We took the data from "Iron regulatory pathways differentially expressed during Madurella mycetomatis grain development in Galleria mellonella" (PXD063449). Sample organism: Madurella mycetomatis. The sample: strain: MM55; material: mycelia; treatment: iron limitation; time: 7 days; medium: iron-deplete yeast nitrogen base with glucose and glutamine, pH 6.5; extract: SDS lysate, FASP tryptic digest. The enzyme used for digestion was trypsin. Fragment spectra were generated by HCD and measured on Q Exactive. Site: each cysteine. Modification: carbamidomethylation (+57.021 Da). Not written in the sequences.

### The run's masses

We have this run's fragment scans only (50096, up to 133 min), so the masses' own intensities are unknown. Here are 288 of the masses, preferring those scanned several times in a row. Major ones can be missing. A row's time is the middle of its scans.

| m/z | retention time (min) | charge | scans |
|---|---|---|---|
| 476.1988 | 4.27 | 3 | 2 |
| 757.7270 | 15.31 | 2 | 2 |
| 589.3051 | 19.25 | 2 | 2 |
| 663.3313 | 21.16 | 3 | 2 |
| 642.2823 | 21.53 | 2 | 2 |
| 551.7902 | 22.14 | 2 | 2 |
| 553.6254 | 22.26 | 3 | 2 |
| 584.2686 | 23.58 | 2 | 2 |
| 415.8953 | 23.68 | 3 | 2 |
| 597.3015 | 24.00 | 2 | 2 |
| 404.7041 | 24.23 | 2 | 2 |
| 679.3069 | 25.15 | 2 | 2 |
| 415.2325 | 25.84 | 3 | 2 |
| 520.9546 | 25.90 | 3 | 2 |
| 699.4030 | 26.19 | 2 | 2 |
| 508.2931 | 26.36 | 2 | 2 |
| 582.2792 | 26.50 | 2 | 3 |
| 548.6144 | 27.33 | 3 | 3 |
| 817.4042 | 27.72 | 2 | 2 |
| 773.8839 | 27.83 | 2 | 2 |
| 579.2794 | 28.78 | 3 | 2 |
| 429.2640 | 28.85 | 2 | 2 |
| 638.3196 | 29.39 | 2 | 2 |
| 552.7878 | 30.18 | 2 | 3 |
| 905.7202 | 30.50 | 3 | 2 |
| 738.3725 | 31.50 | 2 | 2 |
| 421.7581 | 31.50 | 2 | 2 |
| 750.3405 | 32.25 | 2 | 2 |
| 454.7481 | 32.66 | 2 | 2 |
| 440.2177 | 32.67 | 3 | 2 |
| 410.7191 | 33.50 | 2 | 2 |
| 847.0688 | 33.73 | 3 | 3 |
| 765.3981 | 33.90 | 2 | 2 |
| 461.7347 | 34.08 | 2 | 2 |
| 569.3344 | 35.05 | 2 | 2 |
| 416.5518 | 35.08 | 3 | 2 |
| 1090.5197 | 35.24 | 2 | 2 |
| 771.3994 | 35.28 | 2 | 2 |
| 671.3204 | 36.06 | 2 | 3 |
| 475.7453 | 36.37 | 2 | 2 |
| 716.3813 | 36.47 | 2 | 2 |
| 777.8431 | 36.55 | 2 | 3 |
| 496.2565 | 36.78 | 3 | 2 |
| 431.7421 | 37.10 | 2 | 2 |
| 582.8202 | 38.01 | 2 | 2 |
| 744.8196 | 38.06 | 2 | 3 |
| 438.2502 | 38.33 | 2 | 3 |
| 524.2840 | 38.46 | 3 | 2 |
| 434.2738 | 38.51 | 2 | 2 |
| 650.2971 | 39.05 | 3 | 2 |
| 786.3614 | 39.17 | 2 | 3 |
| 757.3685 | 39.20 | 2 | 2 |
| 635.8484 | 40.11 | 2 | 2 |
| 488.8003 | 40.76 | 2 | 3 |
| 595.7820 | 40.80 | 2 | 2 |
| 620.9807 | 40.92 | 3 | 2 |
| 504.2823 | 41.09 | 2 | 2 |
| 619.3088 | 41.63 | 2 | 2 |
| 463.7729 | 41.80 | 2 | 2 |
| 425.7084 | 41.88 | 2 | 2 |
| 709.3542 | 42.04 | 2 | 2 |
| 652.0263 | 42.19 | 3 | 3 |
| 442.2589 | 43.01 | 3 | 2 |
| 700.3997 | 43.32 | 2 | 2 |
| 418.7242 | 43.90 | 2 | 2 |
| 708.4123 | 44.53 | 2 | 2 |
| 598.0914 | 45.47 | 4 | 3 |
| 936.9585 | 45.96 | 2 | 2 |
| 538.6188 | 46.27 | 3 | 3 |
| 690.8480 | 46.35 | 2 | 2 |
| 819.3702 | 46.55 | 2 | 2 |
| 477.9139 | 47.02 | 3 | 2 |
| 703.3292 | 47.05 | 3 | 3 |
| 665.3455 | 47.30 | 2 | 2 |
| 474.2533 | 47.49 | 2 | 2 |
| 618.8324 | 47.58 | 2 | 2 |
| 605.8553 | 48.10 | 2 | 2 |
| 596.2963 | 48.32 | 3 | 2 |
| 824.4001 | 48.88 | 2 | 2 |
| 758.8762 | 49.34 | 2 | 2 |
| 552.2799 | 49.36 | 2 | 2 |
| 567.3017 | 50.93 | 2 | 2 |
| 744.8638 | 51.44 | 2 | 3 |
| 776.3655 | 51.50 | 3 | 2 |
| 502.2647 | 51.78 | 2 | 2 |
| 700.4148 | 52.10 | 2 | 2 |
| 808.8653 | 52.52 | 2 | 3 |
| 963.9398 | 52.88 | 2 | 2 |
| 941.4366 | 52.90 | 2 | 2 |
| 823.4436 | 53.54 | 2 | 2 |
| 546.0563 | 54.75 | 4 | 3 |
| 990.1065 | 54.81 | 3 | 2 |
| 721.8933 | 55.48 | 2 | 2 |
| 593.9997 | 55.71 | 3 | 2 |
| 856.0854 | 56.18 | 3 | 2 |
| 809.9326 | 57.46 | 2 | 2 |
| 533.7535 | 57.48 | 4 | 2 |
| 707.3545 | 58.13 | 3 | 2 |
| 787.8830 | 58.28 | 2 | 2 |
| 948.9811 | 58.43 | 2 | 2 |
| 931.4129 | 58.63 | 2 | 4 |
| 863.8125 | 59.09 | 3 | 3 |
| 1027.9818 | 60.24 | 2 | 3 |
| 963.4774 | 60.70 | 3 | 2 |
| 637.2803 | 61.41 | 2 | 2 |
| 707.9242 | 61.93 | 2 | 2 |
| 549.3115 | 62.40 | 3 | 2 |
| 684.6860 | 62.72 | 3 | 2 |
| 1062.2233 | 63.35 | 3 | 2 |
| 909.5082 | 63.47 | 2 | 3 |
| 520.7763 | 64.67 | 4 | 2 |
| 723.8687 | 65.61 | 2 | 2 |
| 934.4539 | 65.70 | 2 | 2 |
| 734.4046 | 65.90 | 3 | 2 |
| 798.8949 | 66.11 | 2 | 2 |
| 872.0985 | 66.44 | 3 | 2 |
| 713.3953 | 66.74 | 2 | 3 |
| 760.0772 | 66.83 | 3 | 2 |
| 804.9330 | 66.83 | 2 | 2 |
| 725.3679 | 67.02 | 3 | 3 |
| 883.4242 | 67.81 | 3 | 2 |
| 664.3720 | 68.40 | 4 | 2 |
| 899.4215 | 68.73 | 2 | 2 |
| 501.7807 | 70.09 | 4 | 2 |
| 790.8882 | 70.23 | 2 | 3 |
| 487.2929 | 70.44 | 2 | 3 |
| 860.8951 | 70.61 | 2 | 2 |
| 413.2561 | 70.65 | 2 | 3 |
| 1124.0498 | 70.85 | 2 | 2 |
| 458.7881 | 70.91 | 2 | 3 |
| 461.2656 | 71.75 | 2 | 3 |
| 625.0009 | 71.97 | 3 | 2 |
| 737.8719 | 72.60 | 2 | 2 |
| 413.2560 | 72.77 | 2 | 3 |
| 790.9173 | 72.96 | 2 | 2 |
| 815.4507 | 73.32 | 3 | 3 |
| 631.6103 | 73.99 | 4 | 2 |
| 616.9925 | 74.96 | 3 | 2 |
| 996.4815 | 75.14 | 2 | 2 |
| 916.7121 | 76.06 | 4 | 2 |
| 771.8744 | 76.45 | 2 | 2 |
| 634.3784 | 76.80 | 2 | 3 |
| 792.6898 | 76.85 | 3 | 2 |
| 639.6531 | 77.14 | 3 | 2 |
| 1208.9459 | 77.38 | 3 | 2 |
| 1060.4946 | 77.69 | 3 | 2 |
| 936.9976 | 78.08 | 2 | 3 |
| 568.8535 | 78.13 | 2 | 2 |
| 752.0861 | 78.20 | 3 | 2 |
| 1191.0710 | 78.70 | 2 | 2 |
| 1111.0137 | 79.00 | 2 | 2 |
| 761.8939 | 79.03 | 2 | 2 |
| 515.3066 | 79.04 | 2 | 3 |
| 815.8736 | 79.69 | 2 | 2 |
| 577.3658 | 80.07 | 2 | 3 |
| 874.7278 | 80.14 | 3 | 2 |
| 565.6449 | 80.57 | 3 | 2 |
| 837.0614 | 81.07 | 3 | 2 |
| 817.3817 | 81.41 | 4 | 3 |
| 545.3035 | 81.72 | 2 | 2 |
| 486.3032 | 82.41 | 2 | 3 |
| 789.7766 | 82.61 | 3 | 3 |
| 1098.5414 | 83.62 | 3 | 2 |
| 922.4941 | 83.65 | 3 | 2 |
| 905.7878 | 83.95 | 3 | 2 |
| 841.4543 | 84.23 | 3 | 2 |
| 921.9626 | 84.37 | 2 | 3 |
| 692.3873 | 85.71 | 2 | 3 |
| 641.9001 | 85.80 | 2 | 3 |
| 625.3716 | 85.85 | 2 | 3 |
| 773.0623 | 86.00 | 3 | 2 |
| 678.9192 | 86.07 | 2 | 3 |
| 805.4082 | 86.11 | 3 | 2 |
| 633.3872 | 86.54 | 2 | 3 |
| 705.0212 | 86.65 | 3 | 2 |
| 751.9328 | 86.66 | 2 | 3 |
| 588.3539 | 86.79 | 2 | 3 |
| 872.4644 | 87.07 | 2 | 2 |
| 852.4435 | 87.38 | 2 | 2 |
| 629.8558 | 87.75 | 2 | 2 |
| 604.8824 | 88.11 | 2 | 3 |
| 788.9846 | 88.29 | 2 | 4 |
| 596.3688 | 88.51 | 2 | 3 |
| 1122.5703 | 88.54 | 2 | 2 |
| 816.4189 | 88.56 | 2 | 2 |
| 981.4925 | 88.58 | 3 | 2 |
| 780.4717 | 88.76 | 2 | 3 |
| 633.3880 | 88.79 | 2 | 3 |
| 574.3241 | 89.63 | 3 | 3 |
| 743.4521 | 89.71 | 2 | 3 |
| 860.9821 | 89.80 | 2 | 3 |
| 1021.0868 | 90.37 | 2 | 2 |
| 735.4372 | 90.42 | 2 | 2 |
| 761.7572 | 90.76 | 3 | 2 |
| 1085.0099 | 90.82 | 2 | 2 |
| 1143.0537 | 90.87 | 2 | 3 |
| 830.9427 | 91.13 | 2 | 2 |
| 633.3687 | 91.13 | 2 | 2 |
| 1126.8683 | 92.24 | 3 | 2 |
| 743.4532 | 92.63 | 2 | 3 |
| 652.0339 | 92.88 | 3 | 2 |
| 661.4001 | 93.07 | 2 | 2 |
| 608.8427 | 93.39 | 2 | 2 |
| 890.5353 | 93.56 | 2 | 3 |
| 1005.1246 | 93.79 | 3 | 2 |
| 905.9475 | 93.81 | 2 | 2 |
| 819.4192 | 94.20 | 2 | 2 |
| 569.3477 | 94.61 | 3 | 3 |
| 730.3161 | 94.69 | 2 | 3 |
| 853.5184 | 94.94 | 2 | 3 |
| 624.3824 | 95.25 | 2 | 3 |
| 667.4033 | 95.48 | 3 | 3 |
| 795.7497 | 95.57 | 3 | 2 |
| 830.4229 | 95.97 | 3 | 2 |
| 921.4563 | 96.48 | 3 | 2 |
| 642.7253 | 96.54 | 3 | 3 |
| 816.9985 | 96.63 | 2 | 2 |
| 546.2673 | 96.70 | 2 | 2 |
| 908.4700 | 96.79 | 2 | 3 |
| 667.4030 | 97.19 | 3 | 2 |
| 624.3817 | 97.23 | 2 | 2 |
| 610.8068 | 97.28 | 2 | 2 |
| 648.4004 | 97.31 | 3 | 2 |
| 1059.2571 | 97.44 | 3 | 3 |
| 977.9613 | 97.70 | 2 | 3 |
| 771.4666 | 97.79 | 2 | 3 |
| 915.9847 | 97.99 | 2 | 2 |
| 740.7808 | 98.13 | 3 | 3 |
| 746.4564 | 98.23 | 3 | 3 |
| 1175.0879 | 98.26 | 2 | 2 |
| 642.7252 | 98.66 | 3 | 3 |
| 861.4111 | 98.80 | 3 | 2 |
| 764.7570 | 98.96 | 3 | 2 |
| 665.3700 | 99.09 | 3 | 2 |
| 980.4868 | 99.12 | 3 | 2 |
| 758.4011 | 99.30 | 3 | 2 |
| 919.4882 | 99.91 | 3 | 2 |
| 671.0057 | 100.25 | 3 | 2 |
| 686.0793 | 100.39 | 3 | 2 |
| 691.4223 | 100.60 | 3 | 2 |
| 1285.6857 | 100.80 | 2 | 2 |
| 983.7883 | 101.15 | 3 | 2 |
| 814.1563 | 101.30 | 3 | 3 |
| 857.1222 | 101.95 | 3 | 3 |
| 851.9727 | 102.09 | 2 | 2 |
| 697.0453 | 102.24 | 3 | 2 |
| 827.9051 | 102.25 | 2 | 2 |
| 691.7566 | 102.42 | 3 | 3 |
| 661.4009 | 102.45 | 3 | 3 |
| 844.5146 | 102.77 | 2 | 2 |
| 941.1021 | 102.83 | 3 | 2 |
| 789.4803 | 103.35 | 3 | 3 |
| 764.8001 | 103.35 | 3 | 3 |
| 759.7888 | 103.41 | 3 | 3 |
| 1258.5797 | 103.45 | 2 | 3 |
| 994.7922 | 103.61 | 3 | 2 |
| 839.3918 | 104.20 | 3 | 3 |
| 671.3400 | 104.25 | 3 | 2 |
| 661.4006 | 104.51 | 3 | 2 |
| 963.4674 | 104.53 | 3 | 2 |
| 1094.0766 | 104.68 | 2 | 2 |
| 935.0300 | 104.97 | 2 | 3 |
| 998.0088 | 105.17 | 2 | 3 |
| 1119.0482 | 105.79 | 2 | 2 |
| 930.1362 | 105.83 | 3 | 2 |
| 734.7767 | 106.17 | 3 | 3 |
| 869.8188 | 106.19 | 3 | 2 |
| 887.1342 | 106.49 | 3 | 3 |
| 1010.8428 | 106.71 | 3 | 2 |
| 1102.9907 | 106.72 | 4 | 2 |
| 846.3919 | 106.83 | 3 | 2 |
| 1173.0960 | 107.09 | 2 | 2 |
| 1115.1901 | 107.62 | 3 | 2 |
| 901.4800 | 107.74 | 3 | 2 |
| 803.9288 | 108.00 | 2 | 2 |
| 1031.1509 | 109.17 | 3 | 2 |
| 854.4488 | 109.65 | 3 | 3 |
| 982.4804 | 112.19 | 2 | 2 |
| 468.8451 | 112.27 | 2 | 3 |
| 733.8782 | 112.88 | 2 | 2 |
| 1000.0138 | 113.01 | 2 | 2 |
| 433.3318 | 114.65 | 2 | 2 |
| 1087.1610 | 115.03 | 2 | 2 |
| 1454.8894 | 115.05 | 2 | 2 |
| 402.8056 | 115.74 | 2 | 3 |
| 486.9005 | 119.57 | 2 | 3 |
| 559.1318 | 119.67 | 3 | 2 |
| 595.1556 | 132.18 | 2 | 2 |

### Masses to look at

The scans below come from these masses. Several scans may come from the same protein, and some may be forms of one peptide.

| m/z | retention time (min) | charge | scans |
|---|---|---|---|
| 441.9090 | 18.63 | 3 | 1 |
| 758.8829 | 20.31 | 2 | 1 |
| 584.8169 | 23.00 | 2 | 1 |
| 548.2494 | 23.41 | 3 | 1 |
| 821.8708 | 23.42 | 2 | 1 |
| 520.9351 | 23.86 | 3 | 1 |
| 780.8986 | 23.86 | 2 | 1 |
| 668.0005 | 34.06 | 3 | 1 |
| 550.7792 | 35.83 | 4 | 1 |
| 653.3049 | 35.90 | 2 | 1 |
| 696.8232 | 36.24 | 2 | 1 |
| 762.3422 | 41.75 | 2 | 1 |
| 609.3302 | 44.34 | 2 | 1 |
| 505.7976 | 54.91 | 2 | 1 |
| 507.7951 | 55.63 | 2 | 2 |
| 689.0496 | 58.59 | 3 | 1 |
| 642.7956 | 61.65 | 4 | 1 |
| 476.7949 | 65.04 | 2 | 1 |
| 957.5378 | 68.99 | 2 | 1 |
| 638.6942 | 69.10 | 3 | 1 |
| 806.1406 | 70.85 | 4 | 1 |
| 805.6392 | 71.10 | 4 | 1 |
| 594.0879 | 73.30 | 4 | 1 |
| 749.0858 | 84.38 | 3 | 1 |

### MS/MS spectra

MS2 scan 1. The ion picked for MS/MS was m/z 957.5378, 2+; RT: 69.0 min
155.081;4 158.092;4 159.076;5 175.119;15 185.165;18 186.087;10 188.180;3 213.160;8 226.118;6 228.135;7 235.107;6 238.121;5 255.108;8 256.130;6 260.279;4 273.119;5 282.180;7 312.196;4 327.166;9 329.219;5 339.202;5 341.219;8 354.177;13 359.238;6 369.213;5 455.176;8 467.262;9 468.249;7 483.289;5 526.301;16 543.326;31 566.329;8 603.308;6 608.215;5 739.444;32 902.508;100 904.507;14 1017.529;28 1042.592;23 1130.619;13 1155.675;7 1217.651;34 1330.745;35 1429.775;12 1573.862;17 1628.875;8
Peaks accounted for:
175.119,y1
359.238,y3
543.326,y5
739.444,y7
902.508,y8
1017.529,y9
1130.619,y10
1217.651,y11
1330.745,y12
1573.862,y15
213.160,b2
341.219,b3
158.092,y1-NH3
526.301,y5-NH3
467.262,b5-H2O
468.249,b5-NH3
566.329,b6-H2O
185.165,a2
159.076,internal-SA
186.087,internal-QG
228.135,internal-VQ
255.108,internal-QGS-H2O
256.130,internal-PSA
273.119,internal-QGS
369.213,internal-PSAI
Rank 1: LVQGSVLSIDYPVPSAIR
Chance of being right: 99%
Source protein: Chitin synthase (MMYC01_202955, A0A175WFC6)

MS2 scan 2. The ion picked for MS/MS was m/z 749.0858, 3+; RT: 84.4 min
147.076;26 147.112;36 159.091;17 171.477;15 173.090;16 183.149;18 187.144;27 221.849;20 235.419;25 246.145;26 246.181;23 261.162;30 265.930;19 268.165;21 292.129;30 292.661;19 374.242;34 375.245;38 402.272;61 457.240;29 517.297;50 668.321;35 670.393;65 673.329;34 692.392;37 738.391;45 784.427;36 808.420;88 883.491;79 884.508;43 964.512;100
Peaks accounted for:
147.112,y1
246.181,y2
402.272,y4
517.297,y5
808.420,y7
964.512,y9
457.240,b4
784.427,b7
883.491,b8
173.090,internal-AT
292.129,internal-YQ
Rank 1: VDKNVLDVLATIGVYQDGVVK
Chance of being right: 90%
Source protein: Chitin synthase (MMYC01_202955, A0A175WFC6)

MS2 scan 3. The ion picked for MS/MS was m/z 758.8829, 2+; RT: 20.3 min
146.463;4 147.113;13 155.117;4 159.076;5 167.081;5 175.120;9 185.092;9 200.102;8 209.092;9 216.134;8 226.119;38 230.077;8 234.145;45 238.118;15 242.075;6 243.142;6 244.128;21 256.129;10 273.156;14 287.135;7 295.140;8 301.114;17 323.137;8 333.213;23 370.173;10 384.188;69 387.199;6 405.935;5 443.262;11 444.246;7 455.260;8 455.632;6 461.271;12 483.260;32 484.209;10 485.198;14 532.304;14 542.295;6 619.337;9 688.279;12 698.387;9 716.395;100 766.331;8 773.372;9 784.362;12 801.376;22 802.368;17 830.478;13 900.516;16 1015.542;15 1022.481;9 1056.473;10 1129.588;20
Peaks accounted for:
147.113,y1
234.145,y2
333.213,y3
461.271,y4
532.304,y5
619.337,y6
716.395,y7
900.516,y9
1015.542,y10
1129.588,y11
801.376,b8
216.134,y2-H2O
443.262,y4-H2O
444.246,y4-NH3
698.387,y7-H2O
242.075,b3-H2O
370.173,b4-H2O
484.209,b5-H2O
485.198,b5-NH3
159.076,internal-SA
167.081,internal-PS-H2O
185.092,internal-PS
200.102,internal-AQ
230.077,internal-ND
238.118,internal-PSA-H2O
244.128,internal-DK
256.129,internal-PSA
287.135,internal-SAQ
301.114,internal-NDA
384.188,internal-PSAQ
Rank 1: GSDKNDALPSAQVSK
Chance of being right: 99%
Source protein: Chitin synthase (MMYC01_202955, A0A175WFC6)

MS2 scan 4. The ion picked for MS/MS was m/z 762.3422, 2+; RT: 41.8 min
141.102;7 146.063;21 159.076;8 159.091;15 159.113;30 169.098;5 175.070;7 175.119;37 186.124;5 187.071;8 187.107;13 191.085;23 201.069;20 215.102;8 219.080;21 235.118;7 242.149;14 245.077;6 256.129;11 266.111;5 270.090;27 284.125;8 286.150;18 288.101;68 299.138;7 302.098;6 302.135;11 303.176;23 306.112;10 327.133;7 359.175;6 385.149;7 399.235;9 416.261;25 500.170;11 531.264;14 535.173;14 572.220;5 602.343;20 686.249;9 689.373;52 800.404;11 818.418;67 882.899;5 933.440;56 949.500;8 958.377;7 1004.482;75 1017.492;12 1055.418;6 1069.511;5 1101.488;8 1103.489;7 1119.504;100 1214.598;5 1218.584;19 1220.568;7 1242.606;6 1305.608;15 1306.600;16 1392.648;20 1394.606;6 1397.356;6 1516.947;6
Peaks accounted for:
175.119,y1
303.176,y2
416.261,y3
602.343,y4
689.373,y5
818.418,y6
933.440,y7
1004.482,y8
1119.504,y9
1218.584,y10
1305.608,y11
1392.648,y12
219.080,b2
306.112,b3
286.150,y2-NH3
399.235,y3-NH3
800.404,y6-H2O
1101.488,y9-H2O
201.069,b2-H2O
288.101,b3-H2O
191.085,a2
159.076,internal-DA-CO
159.113,internal-SV-CO
169.098,internal-SV-H2O
175.070,internal-SS
187.071,internal-DA
187.107,internal-SV
215.102,internal-VD
242.149,internal-IQ
245.077,internal-DE
284.125,internal-SVD-H2O
302.098,internal-DAD
302.135,internal-SVD
159.091,imm. W
1306.600,y11 isotope
Rank 1: MSSVDADESWIQR
Chance of being right: 99%
Source protein: Chitin synthase (MMYC01_202955, A0A175WFC6)

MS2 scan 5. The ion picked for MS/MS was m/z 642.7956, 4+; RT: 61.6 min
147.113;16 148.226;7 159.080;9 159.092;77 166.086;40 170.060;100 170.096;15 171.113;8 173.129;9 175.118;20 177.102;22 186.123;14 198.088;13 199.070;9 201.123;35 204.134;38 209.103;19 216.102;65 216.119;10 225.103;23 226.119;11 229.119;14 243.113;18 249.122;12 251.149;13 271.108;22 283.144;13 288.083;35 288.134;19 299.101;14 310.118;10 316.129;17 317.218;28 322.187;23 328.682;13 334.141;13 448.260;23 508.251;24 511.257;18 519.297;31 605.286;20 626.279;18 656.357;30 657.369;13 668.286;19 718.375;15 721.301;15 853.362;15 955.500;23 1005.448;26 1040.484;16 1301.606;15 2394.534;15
Peaks accounted for:
147.113,y1
204.134,y2
317.218,y3
448.260,y4
519.297,y5
656.357,y6
328.682,y6++
955.500,y9
316.129,b2
186.123,y2-H2O
216.119,y4-NH3++
288.134,a2
322.187,internal-IHA
334.141,internal-EGF
159.092,imm. W
Rank 1: WEGFYNDKDLGGACGEIHAMLGK
Chance of being right: 90%
Source protein: Chitin synthase (MMYC01_202955, A0A175WFC6)

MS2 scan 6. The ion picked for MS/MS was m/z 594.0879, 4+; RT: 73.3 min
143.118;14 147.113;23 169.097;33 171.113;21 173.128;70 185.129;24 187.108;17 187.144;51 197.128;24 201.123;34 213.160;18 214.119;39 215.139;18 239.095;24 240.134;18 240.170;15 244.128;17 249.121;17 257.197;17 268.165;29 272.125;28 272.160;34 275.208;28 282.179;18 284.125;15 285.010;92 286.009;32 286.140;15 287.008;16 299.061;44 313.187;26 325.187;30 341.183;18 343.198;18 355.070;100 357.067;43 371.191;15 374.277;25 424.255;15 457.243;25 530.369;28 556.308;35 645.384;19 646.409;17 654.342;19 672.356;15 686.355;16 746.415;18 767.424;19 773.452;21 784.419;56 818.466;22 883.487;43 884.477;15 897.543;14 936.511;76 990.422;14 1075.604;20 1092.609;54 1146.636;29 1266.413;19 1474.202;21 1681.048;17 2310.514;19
Relative to scan 2, the neutral mass is about 128.09 Da heavier. Recurring here: scan 2's b4, b7, b8 and y1. Shifted by that mass: scan 2's y2 to 374.277 (y3 here), y4 to 530.369 (y5 here), y5 to 645.384 (y6 here), y7 to 936.511 (y8 here), y9 to 1092.609 (y10 here).
Peaks accounted for:
147.113,y1
275.208,y2
374.277,y3
530.369,y5
645.384,y6
773.452,y7
936.511,y8
1092.609,y10
343.198,b3
457.243,b4
556.308,b5
784.419,b7
883.487,b8
257.197,y2-H2O
325.187,b3-H2O
187.108,a2
272.125,internal-DGV
371.191,internal-DGVV
Rank 1: VDKNVLDVLATIGVYQDGVVKK
Chance of being right: 99%
Source protein: Chitin synthase (MMYC01_202955, A0A175WFC6)
Looks chimeric with: TVAVDPALIASSVAEKLDESVKK/4 at m/z 593.33, with b2 201.123, b3 272.160, b7 654.342, b8 767.424, y7 818.466, y9 1075.604, y10 1146.636

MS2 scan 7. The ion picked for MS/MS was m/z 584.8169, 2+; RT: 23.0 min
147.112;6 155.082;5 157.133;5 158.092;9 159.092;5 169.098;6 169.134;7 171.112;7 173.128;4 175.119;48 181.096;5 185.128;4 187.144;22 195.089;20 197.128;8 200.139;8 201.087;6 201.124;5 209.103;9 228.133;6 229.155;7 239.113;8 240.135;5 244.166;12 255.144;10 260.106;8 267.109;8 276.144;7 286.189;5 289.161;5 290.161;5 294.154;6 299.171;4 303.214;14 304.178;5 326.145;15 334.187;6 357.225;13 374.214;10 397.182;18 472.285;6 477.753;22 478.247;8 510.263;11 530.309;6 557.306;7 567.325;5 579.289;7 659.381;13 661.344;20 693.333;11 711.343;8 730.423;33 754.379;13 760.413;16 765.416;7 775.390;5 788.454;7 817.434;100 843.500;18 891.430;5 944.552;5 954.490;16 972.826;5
Peaks accounted for:
175.119,y1
530.309,y4
661.344,y5
760.413,y6
817.434,y7
954.490,y8
477.753,y8++
158.092,y1-NH3
197.128,b2-H2O
334.187,b3-H2O
187.144,a2
294.154,internal-HGV
Rank 1: TLHGVMQNIR
Chance of being right: 99%
Source protein: Chitin synthase (MMYC01_202955, A0A175WFC6)

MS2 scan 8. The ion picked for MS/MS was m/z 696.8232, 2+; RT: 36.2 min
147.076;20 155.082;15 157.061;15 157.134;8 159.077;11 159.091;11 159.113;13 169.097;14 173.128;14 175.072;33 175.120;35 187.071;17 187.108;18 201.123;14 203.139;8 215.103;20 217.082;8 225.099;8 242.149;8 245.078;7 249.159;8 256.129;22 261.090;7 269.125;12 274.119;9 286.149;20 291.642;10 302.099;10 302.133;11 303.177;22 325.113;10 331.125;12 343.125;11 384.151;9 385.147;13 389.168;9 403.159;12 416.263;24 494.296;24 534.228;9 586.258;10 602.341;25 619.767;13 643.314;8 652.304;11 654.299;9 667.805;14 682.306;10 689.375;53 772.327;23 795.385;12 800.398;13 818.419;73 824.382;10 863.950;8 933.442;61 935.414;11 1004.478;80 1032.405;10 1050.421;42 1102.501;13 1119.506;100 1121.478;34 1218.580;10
Compared with scan 4, this peptide measures about 131.04 Da lighter. The peaks in common include that scan's y3, y4, y5, y6, y7, y8, y9 and y10. Shifted by that mass: that scan's b3 to 175.072 (b2 here).
Peaks accounted for:
175.120,y1
303.177,y2
416.263,y3
602.341,y4
689.375,y5
818.419,y6
933.442,y7
1004.478,y8
1119.506,y9
1218.580,y10
175.072,b2
389.168,b4
286.149,y2-NH3
800.398,y6-H2O
157.061,b2-H2O
256.129,b3-H2O
147.076,a2
159.077,internal-DA-CO
159.113,internal-SV-CO
169.097,internal-SV-H2O
187.071,internal-DA
187.108,internal-SV
215.103,internal-VD
217.082,internal-ES
242.149,internal-IQ
245.078,internal-DE
274.119,internal-SW
302.099,internal-DAD
302.133,internal-SVD
403.159,internal-ESW
159.091,imm. W
Rank 1: SSVDADESWIQR
Chance of being right: 99%
Source protein: Chitin synthase (MMYC01_202955, A0A175WFC6)

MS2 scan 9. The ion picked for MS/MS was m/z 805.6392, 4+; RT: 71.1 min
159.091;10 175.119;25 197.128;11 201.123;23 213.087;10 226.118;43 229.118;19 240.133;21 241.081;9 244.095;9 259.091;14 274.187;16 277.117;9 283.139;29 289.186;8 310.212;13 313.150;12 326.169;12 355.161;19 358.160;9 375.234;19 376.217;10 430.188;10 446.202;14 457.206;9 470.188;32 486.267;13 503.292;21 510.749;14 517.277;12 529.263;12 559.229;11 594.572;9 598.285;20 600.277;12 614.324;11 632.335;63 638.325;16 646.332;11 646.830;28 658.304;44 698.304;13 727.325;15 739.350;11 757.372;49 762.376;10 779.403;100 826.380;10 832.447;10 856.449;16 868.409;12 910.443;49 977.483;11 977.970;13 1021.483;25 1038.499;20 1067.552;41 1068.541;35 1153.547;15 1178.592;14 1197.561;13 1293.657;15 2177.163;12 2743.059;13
Peaks accounted for:
175.119,y1
274.187,y2
375.234,y3
503.292,y4
632.335,y5
779.403,y6
910.443,y7
1038.499,y8
430.188,b4
559.229,b5
658.304,b6
757.372,b7
486.267,y4-NH3
614.324,y5-H2O
762.376,y6-NH3
1021.483,y8-NH3
510.749,y8-H2O++
201.123,internal-TV
226.118,internal-PQ
229.118,internal-EV
241.081,internal-EE-H2O
259.091,internal-EE
277.117,internal-FE
355.161,internal-PQE
358.160,internal-VEE
470.188,internal-PQED
Rank 1: GEKDEVVVEEIEKPQEDIDQMFEQTVR
Chance of being right: 99%
Source protein: Chitin synthase (MMYC01_202955, A0A175WFC6)

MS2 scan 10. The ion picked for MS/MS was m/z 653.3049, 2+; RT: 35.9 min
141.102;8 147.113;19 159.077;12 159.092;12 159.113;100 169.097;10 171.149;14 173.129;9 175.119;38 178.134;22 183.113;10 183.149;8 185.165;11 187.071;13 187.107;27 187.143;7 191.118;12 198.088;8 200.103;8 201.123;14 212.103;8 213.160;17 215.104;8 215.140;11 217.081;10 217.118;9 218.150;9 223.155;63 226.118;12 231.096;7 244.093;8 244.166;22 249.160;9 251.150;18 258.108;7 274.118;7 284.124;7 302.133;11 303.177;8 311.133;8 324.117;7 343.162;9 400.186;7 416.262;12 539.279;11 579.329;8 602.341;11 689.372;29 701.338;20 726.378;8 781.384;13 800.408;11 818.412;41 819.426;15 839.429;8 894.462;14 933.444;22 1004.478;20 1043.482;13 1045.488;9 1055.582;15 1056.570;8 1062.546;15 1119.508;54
Relative to scan 8, the neutral mass is about 87.04 Da lighter. Shared peaks include scan 8's y2, y3, y4, y5, y6, y7, y8 and y9. Moved by the same mass: that scan's b4 to 302.133 (b3 here).
Peaks accounted for:
175.119,y1
303.177,y2
416.262,y3
602.341,y4
689.372,y5
818.412,y6
933.444,y7
1004.478,y8
1119.508,y9
187.107,b2
302.133,b3
800.408,y6-H2O
169.097,b2-H2O
284.124,b3-H2O
159.113,a2
159.077,internal-DA-CO
187.071,internal-DA
215.104,internal-VD
217.081,internal-ES
274.118,internal-SW
159.092,imm. W
Rank 1: SVDADESWIQR
Chance of being right: 99%
Source protein: Chitin synthase (MMYC01_202955, A0A175WFC6)

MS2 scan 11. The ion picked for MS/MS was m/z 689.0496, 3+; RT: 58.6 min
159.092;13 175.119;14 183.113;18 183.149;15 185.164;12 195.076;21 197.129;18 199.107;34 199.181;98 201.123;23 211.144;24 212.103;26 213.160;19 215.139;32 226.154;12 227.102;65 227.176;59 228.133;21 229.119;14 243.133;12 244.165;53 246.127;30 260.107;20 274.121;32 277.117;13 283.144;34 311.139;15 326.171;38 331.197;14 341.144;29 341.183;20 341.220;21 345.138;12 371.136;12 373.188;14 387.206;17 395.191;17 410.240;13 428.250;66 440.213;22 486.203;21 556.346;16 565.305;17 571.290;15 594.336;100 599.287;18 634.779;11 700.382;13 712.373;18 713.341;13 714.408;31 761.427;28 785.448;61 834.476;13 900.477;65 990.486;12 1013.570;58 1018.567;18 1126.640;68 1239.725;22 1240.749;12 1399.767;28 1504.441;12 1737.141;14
Peaks accounted for:
244.165,y2
331.197,y3
428.250,y4
556.346,y5
714.408,y7
785.448,y8
900.477,y9
1013.570,y10
1126.640,y11
1239.725,y12
1399.767,y13
700.382,y13++
227.176,b2
341.220,b3
226.154,y2-H2O
410.240,y4-H2O
199.181,a2
326.171,internal-PEV
341.144,internal-NPE
345.138,internal-DAGT
373.188,internal-VCI
387.206,internal-CIL
440.213,internal-NPEV
486.203,internal-PEVC
599.287,internal-PEVCI
712.373,internal-PEVCIL
Rank 1: ILNPEVCILLDAGTKPSPK
Chance of being right: 99%
Source protein: Chitin synthase (MMYC01_202955, A0A175WFC6)

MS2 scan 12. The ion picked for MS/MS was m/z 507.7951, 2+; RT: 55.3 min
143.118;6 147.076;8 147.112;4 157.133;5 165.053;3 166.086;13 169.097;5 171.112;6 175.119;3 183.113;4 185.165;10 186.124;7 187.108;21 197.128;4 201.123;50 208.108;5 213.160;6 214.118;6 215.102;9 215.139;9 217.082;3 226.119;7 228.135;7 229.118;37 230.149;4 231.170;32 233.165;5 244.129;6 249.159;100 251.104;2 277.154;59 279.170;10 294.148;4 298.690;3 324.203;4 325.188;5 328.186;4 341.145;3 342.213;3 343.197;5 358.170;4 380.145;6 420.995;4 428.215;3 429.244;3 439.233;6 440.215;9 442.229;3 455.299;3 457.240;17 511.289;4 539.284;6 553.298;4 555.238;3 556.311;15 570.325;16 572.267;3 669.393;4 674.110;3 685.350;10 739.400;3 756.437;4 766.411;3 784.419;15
Relative to scan 6, the neutral mass is about 1358.75 Da lighter. Recurring here: that scan's b3, b4, b5 and b7.
Peaks accounted for:
231.170,y2
215.102,b2
343.197,b3
457.240,b4
556.311,b5
669.393,b6
784.419,b7
213.160,y2-H2O
328.186,y3-H2O
325.188,b3-H2O
439.233,b4-H2O
440.215,b4-NH3
539.284,b5-NH3
766.411,b7-H2O
187.108,a2
429.244,a4
342.213,internal-KNV
358.170,internal-DKN
442.229,internal-NVLD
455.299,internal-KNVL
Rank 1: VDKNVLDVL
Chance of being right: 99%
Source protein: Chitin synthase (MMYC01_202955, A0A175WFC6)

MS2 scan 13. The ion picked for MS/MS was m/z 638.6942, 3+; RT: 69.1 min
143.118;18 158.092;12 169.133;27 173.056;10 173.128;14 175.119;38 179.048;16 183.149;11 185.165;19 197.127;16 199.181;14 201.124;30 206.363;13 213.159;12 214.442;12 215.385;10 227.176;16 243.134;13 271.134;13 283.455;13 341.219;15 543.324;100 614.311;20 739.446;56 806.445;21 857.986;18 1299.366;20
Same neutral mass as scan 1, in a different charge state and at about the same time. Shared peaks include that scan's b2, b3, y1, y5 and y7.
Peaks accounted for:
175.119,y1
543.324,y5
739.446,y7
213.159,b2
341.219,b3
158.092,y1-NH3
185.165,a2
169.133,internal-PV-CO
173.128,internal-LS-CO
197.127,internal-PV
201.124,internal-LS
Rank 1: LVQGSVLSIDYPVPSAIR
Chance of being right: 90%
Source protein: Chitin synthase (MMYC01_202955, A0A175WFC6)

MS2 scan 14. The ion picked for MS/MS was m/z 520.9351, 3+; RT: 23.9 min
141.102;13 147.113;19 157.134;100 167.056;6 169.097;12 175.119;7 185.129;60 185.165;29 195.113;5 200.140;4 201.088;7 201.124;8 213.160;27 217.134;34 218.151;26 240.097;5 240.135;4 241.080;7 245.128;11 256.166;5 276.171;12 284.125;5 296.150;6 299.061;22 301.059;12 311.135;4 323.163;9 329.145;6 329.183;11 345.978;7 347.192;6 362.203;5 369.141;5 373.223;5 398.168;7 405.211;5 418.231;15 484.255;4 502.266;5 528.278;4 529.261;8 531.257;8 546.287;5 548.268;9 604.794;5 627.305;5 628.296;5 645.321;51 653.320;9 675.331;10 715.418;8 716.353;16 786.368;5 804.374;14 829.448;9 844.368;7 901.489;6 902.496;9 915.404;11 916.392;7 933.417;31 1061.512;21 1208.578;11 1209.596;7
Peaks accounted for:
147.113,y1
218.151,y2
347.192,y3
418.231,y4
546.287,y5
675.331,y6
804.374,y7
933.417,y8
1061.512,y9
531.257,y9++
1208.578,y10
604.794,y10++
653.320,y11++
185.129,b2
256.166,b3
200.140,y2-H2O
201.124,y2-NH3
329.183,y3-H2O
528.278,y5-H2O
529.261,y5-NH3
786.368,y7-H2O
915.404,y8-H2O
916.392,y8-NH3
157.134,a2
141.102,internal-AP-CO
169.097,internal-AP
201.088,internal-AE
217.134,internal-PF-CO
245.128,internal-PF
276.171,internal-FK
311.135,internal-EQA-H2O
329.145,internal-EQA
373.223,internal-PFK
405.211,internal-FKE
502.266,internal-PFKE
Rank 1: ALAPFKEEEQAEAK
Chance of being right: 99%
Source protein: Chitin synthase (MMYC01_202955, A0A175WFC6)

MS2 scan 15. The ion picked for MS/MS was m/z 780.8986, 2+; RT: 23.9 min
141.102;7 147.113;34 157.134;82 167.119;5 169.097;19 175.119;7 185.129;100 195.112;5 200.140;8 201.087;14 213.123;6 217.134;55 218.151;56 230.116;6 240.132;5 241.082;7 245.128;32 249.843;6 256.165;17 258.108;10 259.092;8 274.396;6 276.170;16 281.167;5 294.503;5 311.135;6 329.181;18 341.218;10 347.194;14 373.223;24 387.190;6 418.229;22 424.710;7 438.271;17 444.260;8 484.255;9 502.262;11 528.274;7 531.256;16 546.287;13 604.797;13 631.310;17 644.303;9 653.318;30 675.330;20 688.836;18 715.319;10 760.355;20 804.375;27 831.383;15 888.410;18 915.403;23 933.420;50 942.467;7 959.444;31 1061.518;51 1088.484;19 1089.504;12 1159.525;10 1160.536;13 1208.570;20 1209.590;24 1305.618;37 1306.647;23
Same neutral mass as scan 14, at another charge and at about the same time. Recurring here: scan 14's y6, y7, y8, y9, y9++, y10, y10++ and y11++.
Peaks accounted for:
147.113,y1
218.151,y2
347.194,y3
418.229,y4
546.287,y5
675.330,y6
804.375,y7
933.420,y8
1061.518,y9
531.256,y9++
1208.570,y10
604.797,y10++
1305.618,y11
653.318,y11++
688.836,y12++
185.129,b2
256.165,b3
200.140,y2-H2O
329.181,y3-H2O
528.274,y5-H2O
915.403,y8-H2O
167.119,b2-H2O
157.134,a2
141.102,internal-AP-CO
169.097,internal-AP
201.087,internal-AE
217.134,internal-PF-CO
230.116,internal-EQ-CO
241.082,internal-EE-H2O
245.128,internal-PF
258.108,internal-EQ
259.092,internal-EE
276.170,internal-FK
373.223,internal-PFK
387.190,internal-KEE
444.260,internal-APFK
502.262,internal-PFKE
631.310,internal-PFKEE
760.355,internal-PFKEEE
Rank 1: ALAPFKEEEQAEAK
Chance of being right: 99%
Source protein: Chitin synthase (MMYC01_202955, A0A175WFC6)

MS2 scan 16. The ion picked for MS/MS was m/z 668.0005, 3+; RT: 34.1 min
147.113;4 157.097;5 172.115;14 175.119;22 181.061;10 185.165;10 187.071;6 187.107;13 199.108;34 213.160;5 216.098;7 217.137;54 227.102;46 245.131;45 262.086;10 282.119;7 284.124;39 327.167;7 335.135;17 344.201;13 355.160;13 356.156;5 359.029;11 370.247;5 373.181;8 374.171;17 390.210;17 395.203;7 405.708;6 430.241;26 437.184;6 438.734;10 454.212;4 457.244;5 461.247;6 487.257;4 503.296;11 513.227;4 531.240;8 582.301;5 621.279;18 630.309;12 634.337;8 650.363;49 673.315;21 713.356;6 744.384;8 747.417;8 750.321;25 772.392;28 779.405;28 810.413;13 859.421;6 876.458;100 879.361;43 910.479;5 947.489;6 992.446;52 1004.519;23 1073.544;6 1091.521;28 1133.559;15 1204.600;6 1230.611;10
Peaks accounted for:
175.119,y1
390.210,y3
503.296,y4
650.363,y5
779.405,y6
876.458,y7
438.734,y7++
947.489,y8
1004.519,y9
1133.559,y10
1230.611,y11
457.244,b5
673.315,b7
373.181,y3-NH3
284.124,internal-PEG
355.160,internal-PEGA
374.171,internal-PEF
487.257,internal-PEFI
Rank 1: AAKGETDVPEGAPEFISQR
Chance of being right: 99%
Source protein: Chitin synthase (MMYC01_202955, A0A175WFC6)
Looks chimeric with: GSHIVSLSVESPPPADPSAR/3 at m/z 668.34, with b3 282.119, b4 395.203, y4 430.241, y7 713.356, y8 810.413

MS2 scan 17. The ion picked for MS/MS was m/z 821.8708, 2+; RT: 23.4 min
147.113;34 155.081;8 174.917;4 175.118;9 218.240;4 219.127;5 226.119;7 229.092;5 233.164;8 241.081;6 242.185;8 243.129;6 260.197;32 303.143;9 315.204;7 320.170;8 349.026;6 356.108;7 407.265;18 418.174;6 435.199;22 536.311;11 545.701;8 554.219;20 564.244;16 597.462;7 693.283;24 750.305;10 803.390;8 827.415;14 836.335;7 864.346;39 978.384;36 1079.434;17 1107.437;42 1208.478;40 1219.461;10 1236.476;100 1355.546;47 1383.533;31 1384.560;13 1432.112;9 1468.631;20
Peaks accounted for:
147.113,y1
260.197,y2
407.265,y3
536.311,y4
320.170,b2
435.199,b3
564.244,b4
693.283,b5
750.305,b6
864.346,b7
978.384,b8
1107.437,b9
554.219,b9++
1236.476,b10
1383.533,b11
242.185,y2-H2O
303.143,b2-NH3
418.174,b3-NH3
545.701,b9-NH3++
1219.461,b10-NH3
1079.434,a9
1208.478,a10
1355.546,a11
229.092,internal-NN
Rank 1: YRDEEGNNEEFLK
Chance of being right: 99%
Source protein: Chitin synthase (MMYC01_202955, A0A175WFC6)

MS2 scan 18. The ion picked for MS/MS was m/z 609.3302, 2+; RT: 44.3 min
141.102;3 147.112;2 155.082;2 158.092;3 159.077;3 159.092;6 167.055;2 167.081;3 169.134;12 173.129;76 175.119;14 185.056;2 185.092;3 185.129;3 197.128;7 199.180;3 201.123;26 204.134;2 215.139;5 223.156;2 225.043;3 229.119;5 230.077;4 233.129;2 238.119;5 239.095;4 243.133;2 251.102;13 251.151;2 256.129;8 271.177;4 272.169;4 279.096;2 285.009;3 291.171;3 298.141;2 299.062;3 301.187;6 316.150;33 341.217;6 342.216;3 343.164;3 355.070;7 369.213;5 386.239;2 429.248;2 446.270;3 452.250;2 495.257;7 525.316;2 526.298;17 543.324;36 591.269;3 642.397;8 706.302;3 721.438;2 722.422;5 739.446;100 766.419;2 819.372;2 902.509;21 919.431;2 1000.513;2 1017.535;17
Against scan 13, the neutral mass is about 696.41 Da lighter. The peaks in common include that scan's y1, y5 and y7.
Peaks accounted for:
175.119,y1
446.270,y4
543.324,y5
272.169,y5++
642.397,y6
739.446,y7
902.509,y8
1017.535,y9
201.123,b2
316.150,b3
158.092,y1-NH3
271.177,y2-NH3
342.216,y3-NH3
429.248,y4-NH3
525.316,y5-H2O
526.298,y5-NH3
721.438,y7-H2O
722.422,y7-NH3
1000.513,y9-NH3
298.141,b3-H2O
173.129,a2
159.077,internal-SA
167.081,internal-PS-H2O
169.134,internal-PV-CO
185.092,internal-PS
185.129,internal-AI
197.128,internal-PV
229.119,internal-ID
238.119,internal-PSA-H2O
251.102,internal-DY-CO
256.129,internal-PSA
279.096,internal-DY
369.213,internal-PSAI
452.250,internal-PVPSA
Rank 1: SIDYPVPSAIR
Chance of being right: 99%
Source protein: Chitin synthase (MMYC01_202955, A0A175WFC6)

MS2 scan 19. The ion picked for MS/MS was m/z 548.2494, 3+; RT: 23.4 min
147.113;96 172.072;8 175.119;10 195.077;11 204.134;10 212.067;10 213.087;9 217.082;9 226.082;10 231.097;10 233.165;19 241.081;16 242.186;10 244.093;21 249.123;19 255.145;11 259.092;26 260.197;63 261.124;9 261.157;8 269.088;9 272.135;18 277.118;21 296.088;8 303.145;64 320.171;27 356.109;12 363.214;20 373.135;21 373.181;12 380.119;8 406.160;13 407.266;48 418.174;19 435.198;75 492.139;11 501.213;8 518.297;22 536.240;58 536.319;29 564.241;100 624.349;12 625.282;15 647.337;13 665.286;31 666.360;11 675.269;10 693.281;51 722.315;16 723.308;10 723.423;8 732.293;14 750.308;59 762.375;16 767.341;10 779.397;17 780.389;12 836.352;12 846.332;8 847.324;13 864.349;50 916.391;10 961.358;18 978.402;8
The same neutral mass as scan 17, at another charge and at about the same time. Recurring here: scan 17's b3, b4, b5, b6, b7, y1, y2 and y3.
Peaks accounted for:
147.113,y1
260.197,y2
407.266,y3
204.134,y3++
779.397,y6
320.171,b2
435.198,b3
564.241,b4
693.281,b5
750.308,b6
864.349,b7
242.186,y2-H2O
518.297,y4-H2O
647.337,y5-H2O
303.145,b2-NH3
418.174,b3-NH3
675.269,b5-H2O
732.293,b6-H2O
846.332,b7-H2O
847.324,b7-NH3
961.358,b8-NH3
665.286,a5
722.315,a6
836.352,a7
172.072,internal-GN
226.082,internal-NE-H2O
231.097,internal-EE-CO
233.165,internal-FL-CO
241.081,internal-EE-H2O
244.093,internal-NE
249.123,internal-EF-CO
259.092,internal-EE
261.157,internal-FL
272.135,internal-RD
277.118,internal-EF
373.135,internal-NEE
406.160,internal-EEF
Rank 1: YRDEEGNNEEFLK
Chance of being right: 99%
Source protein: Chitin synthase (MMYC01_202955, A0A175WFC6)

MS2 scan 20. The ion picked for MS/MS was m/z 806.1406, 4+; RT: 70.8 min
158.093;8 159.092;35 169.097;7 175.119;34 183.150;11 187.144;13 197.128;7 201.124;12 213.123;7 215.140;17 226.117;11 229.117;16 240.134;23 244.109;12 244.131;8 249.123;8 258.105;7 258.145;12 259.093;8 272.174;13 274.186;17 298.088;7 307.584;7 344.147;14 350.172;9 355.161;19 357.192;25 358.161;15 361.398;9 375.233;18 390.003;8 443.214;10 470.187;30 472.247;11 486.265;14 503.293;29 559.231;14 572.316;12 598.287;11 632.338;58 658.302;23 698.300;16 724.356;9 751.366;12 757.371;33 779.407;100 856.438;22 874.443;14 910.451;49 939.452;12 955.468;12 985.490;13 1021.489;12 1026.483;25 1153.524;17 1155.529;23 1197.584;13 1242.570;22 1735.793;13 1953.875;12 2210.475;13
Peaks accounted for:
175.119,y1
274.186,y2
375.233,y3
503.293,y4
632.338,y5
779.407,y6
910.451,y7
1153.524,y9
1735.793,y14
559.231,b5
658.302,b6
757.371,b7
856.438,b8
985.490,b9
158.093,y1-NH3
486.265,y4-NH3
1021.489,y8-NH3
201.124,internal-TV
226.117,internal-PQ
229.117,internal-EV
240.134,internal-EK-H2O
244.131,internal-KD
258.145,internal-EK
259.093,internal-EE
344.147,internal-DEV
355.161,internal-PQE
358.161,internal-VEE
443.214,internal-DEVV
470.187,internal-PQED
698.300,internal-PQEDID
Rank 1: GEKDEVVVEEIEKPQEDIDQMFEQTVR with an M+2 precursor
Chance of being right: 99%
Source protein: Chitin synthase (MMYC01_202955, A0A175WFC6)

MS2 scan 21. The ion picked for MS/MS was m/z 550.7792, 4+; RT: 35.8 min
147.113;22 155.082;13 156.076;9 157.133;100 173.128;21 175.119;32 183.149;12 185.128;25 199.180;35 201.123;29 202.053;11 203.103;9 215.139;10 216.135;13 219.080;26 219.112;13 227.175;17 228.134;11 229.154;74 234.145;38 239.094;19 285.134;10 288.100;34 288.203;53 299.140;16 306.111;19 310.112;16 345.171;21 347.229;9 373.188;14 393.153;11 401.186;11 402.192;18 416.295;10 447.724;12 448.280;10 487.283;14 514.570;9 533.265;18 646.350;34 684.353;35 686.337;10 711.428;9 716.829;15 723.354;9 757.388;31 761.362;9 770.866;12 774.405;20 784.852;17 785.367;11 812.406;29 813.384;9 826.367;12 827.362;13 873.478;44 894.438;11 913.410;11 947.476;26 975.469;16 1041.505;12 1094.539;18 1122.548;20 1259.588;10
Peaks accounted for:
147.113,y1
234.145,y2
347.229,y3
448.280,y4
757.388,y7
894.438,y8
447.724,y8++
1041.505,y9
402.192,y10+++
185.128,b2
373.188,b4
216.135,y2-H2O
975.469,b17-NH3++
157.133,a2
310.112,internal-HGD
345.171,internal-MGR
Rank 1: AIMGRPLEQYFHGDHTLSK
Chance of being right: 99%
Source protein: Chitin synthase (MMYC01_202955, A0A175WFC6)
Looks chimeric with: LIVQLTQER/2 at m/z 550.33, with y1 175.119, b2 227.175, y4 533.265, y5 646.350, y6 774.405, y7 873.478

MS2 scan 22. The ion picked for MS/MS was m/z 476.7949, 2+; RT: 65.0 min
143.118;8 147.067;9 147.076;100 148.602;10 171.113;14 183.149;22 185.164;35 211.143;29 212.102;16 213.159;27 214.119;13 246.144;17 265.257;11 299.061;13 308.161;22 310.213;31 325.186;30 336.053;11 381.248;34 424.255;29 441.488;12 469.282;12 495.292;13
Peaks accounted for:
147.076,y1
246.144,y2
213.159,b2
424.255,b4
185.164,a2
143.118,internal-VA-CO
171.113,internal-VA
183.149,internal-PL-CO
211.143,internal-PL
212.102,internal-NP
214.119,internal-VN
310.213,internal-PLV
325.186,internal-NPL
381.248,internal-PLVA
Rank 1: LVNPLVAVQ
Chance of being right: 98%
Source protein: Chitin synthase (MMYC01_202955, A0A175WFC6)

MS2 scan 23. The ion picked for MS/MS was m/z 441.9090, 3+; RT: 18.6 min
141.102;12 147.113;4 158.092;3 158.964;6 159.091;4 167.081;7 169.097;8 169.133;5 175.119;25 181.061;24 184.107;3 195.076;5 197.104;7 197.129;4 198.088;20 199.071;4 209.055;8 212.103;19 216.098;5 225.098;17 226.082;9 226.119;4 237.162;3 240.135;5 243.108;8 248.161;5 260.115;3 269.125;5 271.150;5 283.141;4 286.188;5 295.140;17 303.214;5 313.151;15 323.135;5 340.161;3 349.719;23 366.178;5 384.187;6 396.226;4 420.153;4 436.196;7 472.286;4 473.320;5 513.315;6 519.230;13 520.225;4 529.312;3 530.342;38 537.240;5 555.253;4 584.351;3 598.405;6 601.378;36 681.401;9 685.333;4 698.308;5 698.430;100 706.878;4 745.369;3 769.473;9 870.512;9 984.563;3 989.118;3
Peaks accounted for:
175.119,y1
303.214,y2
473.320,y4
237.162,y4++
530.342,y5
601.378,y6
698.430,y7
349.719,y7++
769.473,y8
870.512,y9
984.563,y10
243.108,b2
340.161,b3
555.253,b5
158.092,y1-NH3
286.188,y2-NH3
513.315,y5-NH3
584.351,y6-NH3
681.401,y7-NH3
225.098,b2-H2O
226.082,b2-NH3
323.135,b3-NH3
436.196,b4-H2O
537.240,b5-H2O
141.102,internal-AP-CO
169.097,internal-AP
184.107,internal-NP-CO
198.088,internal-NT-H2O
212.103,internal-NP
216.098,internal-NT
226.119,internal-PAG
240.135,internal-APA
283.141,internal-PAGG
295.140,internal-PNT-H2O
313.151,internal-PNT
384.187,internal-PNTA
396.226,internal-PAGGL
Rank 1: QNPNTAPAGGLKR
Chance of being right: 99%
Source protein: Chitin synthase (MMYC01_202955, A0A175WFC6)

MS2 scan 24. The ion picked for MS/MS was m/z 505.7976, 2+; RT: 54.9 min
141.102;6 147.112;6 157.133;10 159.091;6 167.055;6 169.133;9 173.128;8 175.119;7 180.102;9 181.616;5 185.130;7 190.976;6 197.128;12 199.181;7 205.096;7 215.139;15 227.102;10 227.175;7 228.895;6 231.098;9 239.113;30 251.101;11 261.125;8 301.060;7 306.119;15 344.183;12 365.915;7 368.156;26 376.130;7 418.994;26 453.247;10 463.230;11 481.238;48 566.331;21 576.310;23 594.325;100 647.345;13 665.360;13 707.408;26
Peaks accounted for:
239.113,b2
368.156,b3
481.238,b4
594.325,b5
707.408,b6
215.139,y2-H2O
463.230,b4-H2O
576.310,b5-H2O
453.247,a4
566.331,a5
157.133,internal-IA-CO
185.130,internal-IA
199.181,internal-LL-CO
227.175,internal-LL
231.098,internal-TE
344.183,internal-TEL
Rank 1: HTELLIAIT
Chance of being right: 95%
Source protein: Chitin synthase (MMYC01_202955, A0A175WFC6)

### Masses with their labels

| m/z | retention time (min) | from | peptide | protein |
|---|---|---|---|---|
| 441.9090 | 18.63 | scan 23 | QNPNTAPAGGLKR | Chitin synthase (A0A175WFC6) |
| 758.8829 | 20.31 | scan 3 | GSDKNDALPSAQVSK | Chitin synthase (A0A175WFC6) |
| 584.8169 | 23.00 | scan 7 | TLHGVMQNIR | Chitin synthase (A0A175WFC6) |
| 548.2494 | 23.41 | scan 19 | YRDEEGNNEEFLK | Chitin synthase (A0A175WFC6) |
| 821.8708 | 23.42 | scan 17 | YRDEEGNNEEFLK | Chitin synthase (A0A175WFC6) |
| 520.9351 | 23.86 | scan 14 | ALAPFKEEEQAEAK | Chitin synthase (A0A175WFC6) |
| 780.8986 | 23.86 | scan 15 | ALAPFKEEEQAEAK | Chitin synthase (A0A175WFC6) |
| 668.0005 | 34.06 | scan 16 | AAKGETDVPEGAPEFISQR | Chitin synthase (A0A175WFC6) |
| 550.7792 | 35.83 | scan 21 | AIMGRPLEQYFHGDHTLSK | Chitin synthase (A0A175WFC6) |
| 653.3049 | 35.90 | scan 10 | SVDADESWIQR | Chitin synthase (A0A175WFC6) |
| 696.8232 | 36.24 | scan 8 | SSVDADESWIQR | Chitin synthase (A0A175WFC6) |
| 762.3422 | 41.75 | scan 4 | MSSVDADESWIQR | Chitin synthase (A0A175WFC6) |
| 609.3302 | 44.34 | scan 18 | SIDYPVPSAIR | Chitin synthase (A0A175WFC6) |
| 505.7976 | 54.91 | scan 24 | HTELLIAIT | Chitin synthase (A0A175WFC6) |
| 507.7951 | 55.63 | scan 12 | VDKNVLDVL | Chitin synthase (A0A175WFC6) |
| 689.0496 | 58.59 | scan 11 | ILNPEVCILLDAGTKPSPK | Chitin synthase (A0A175WFC6) |
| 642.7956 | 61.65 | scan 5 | WEGFYNDKDLGGACGEIHAMLGK | Chitin synthase (A0A175WFC6) |
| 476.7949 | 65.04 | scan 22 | LVNPLVAVQ | Chitin synthase (A0A175WFC6) |
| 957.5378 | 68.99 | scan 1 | LVQGSVLSIDYPVPSAIR | Chitin synthase (A0A175WFC6) |
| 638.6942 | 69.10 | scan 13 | LVQGSVLSIDYPVPSAIR | Chitin synthase (A0A175WFC6) |
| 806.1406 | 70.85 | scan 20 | GEKDEVVVEEIEKPQEDIDQMFEQTVR with an M+2 precursor | Chitin synthase (A0A175WFC6) |
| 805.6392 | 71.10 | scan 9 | GEKDEVVVEEIEKPQEDIDQMFEQTVR | Chitin synthase (A0A175WFC6) |
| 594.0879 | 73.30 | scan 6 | VDKNVLDVLATIGVYQDGVVKK | Chitin synthase (A0A175WFC6) |
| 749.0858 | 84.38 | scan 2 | VDKNVLDVLATIGVYQDGVVK | Chitin synthase (A0A175WFC6) |

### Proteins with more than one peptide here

- Scans 1, 2, 3, 4, 5, 6, 7, 8, 9, 10, 11, 12, 13, 14, 15, 16, 17, 18, 19, 20, 21, 22, 23 and 24: 20 peptides of Chitin synthase (MMYC01_202955, A0A175WFC6). These scans cover residues 107-132, 140-157, 164-176, 205-213, 225-234, 267-288, 355-373, 379-401, 406-414, 449-467, 511-529, 767-808 and 810-823 of its 907 residues.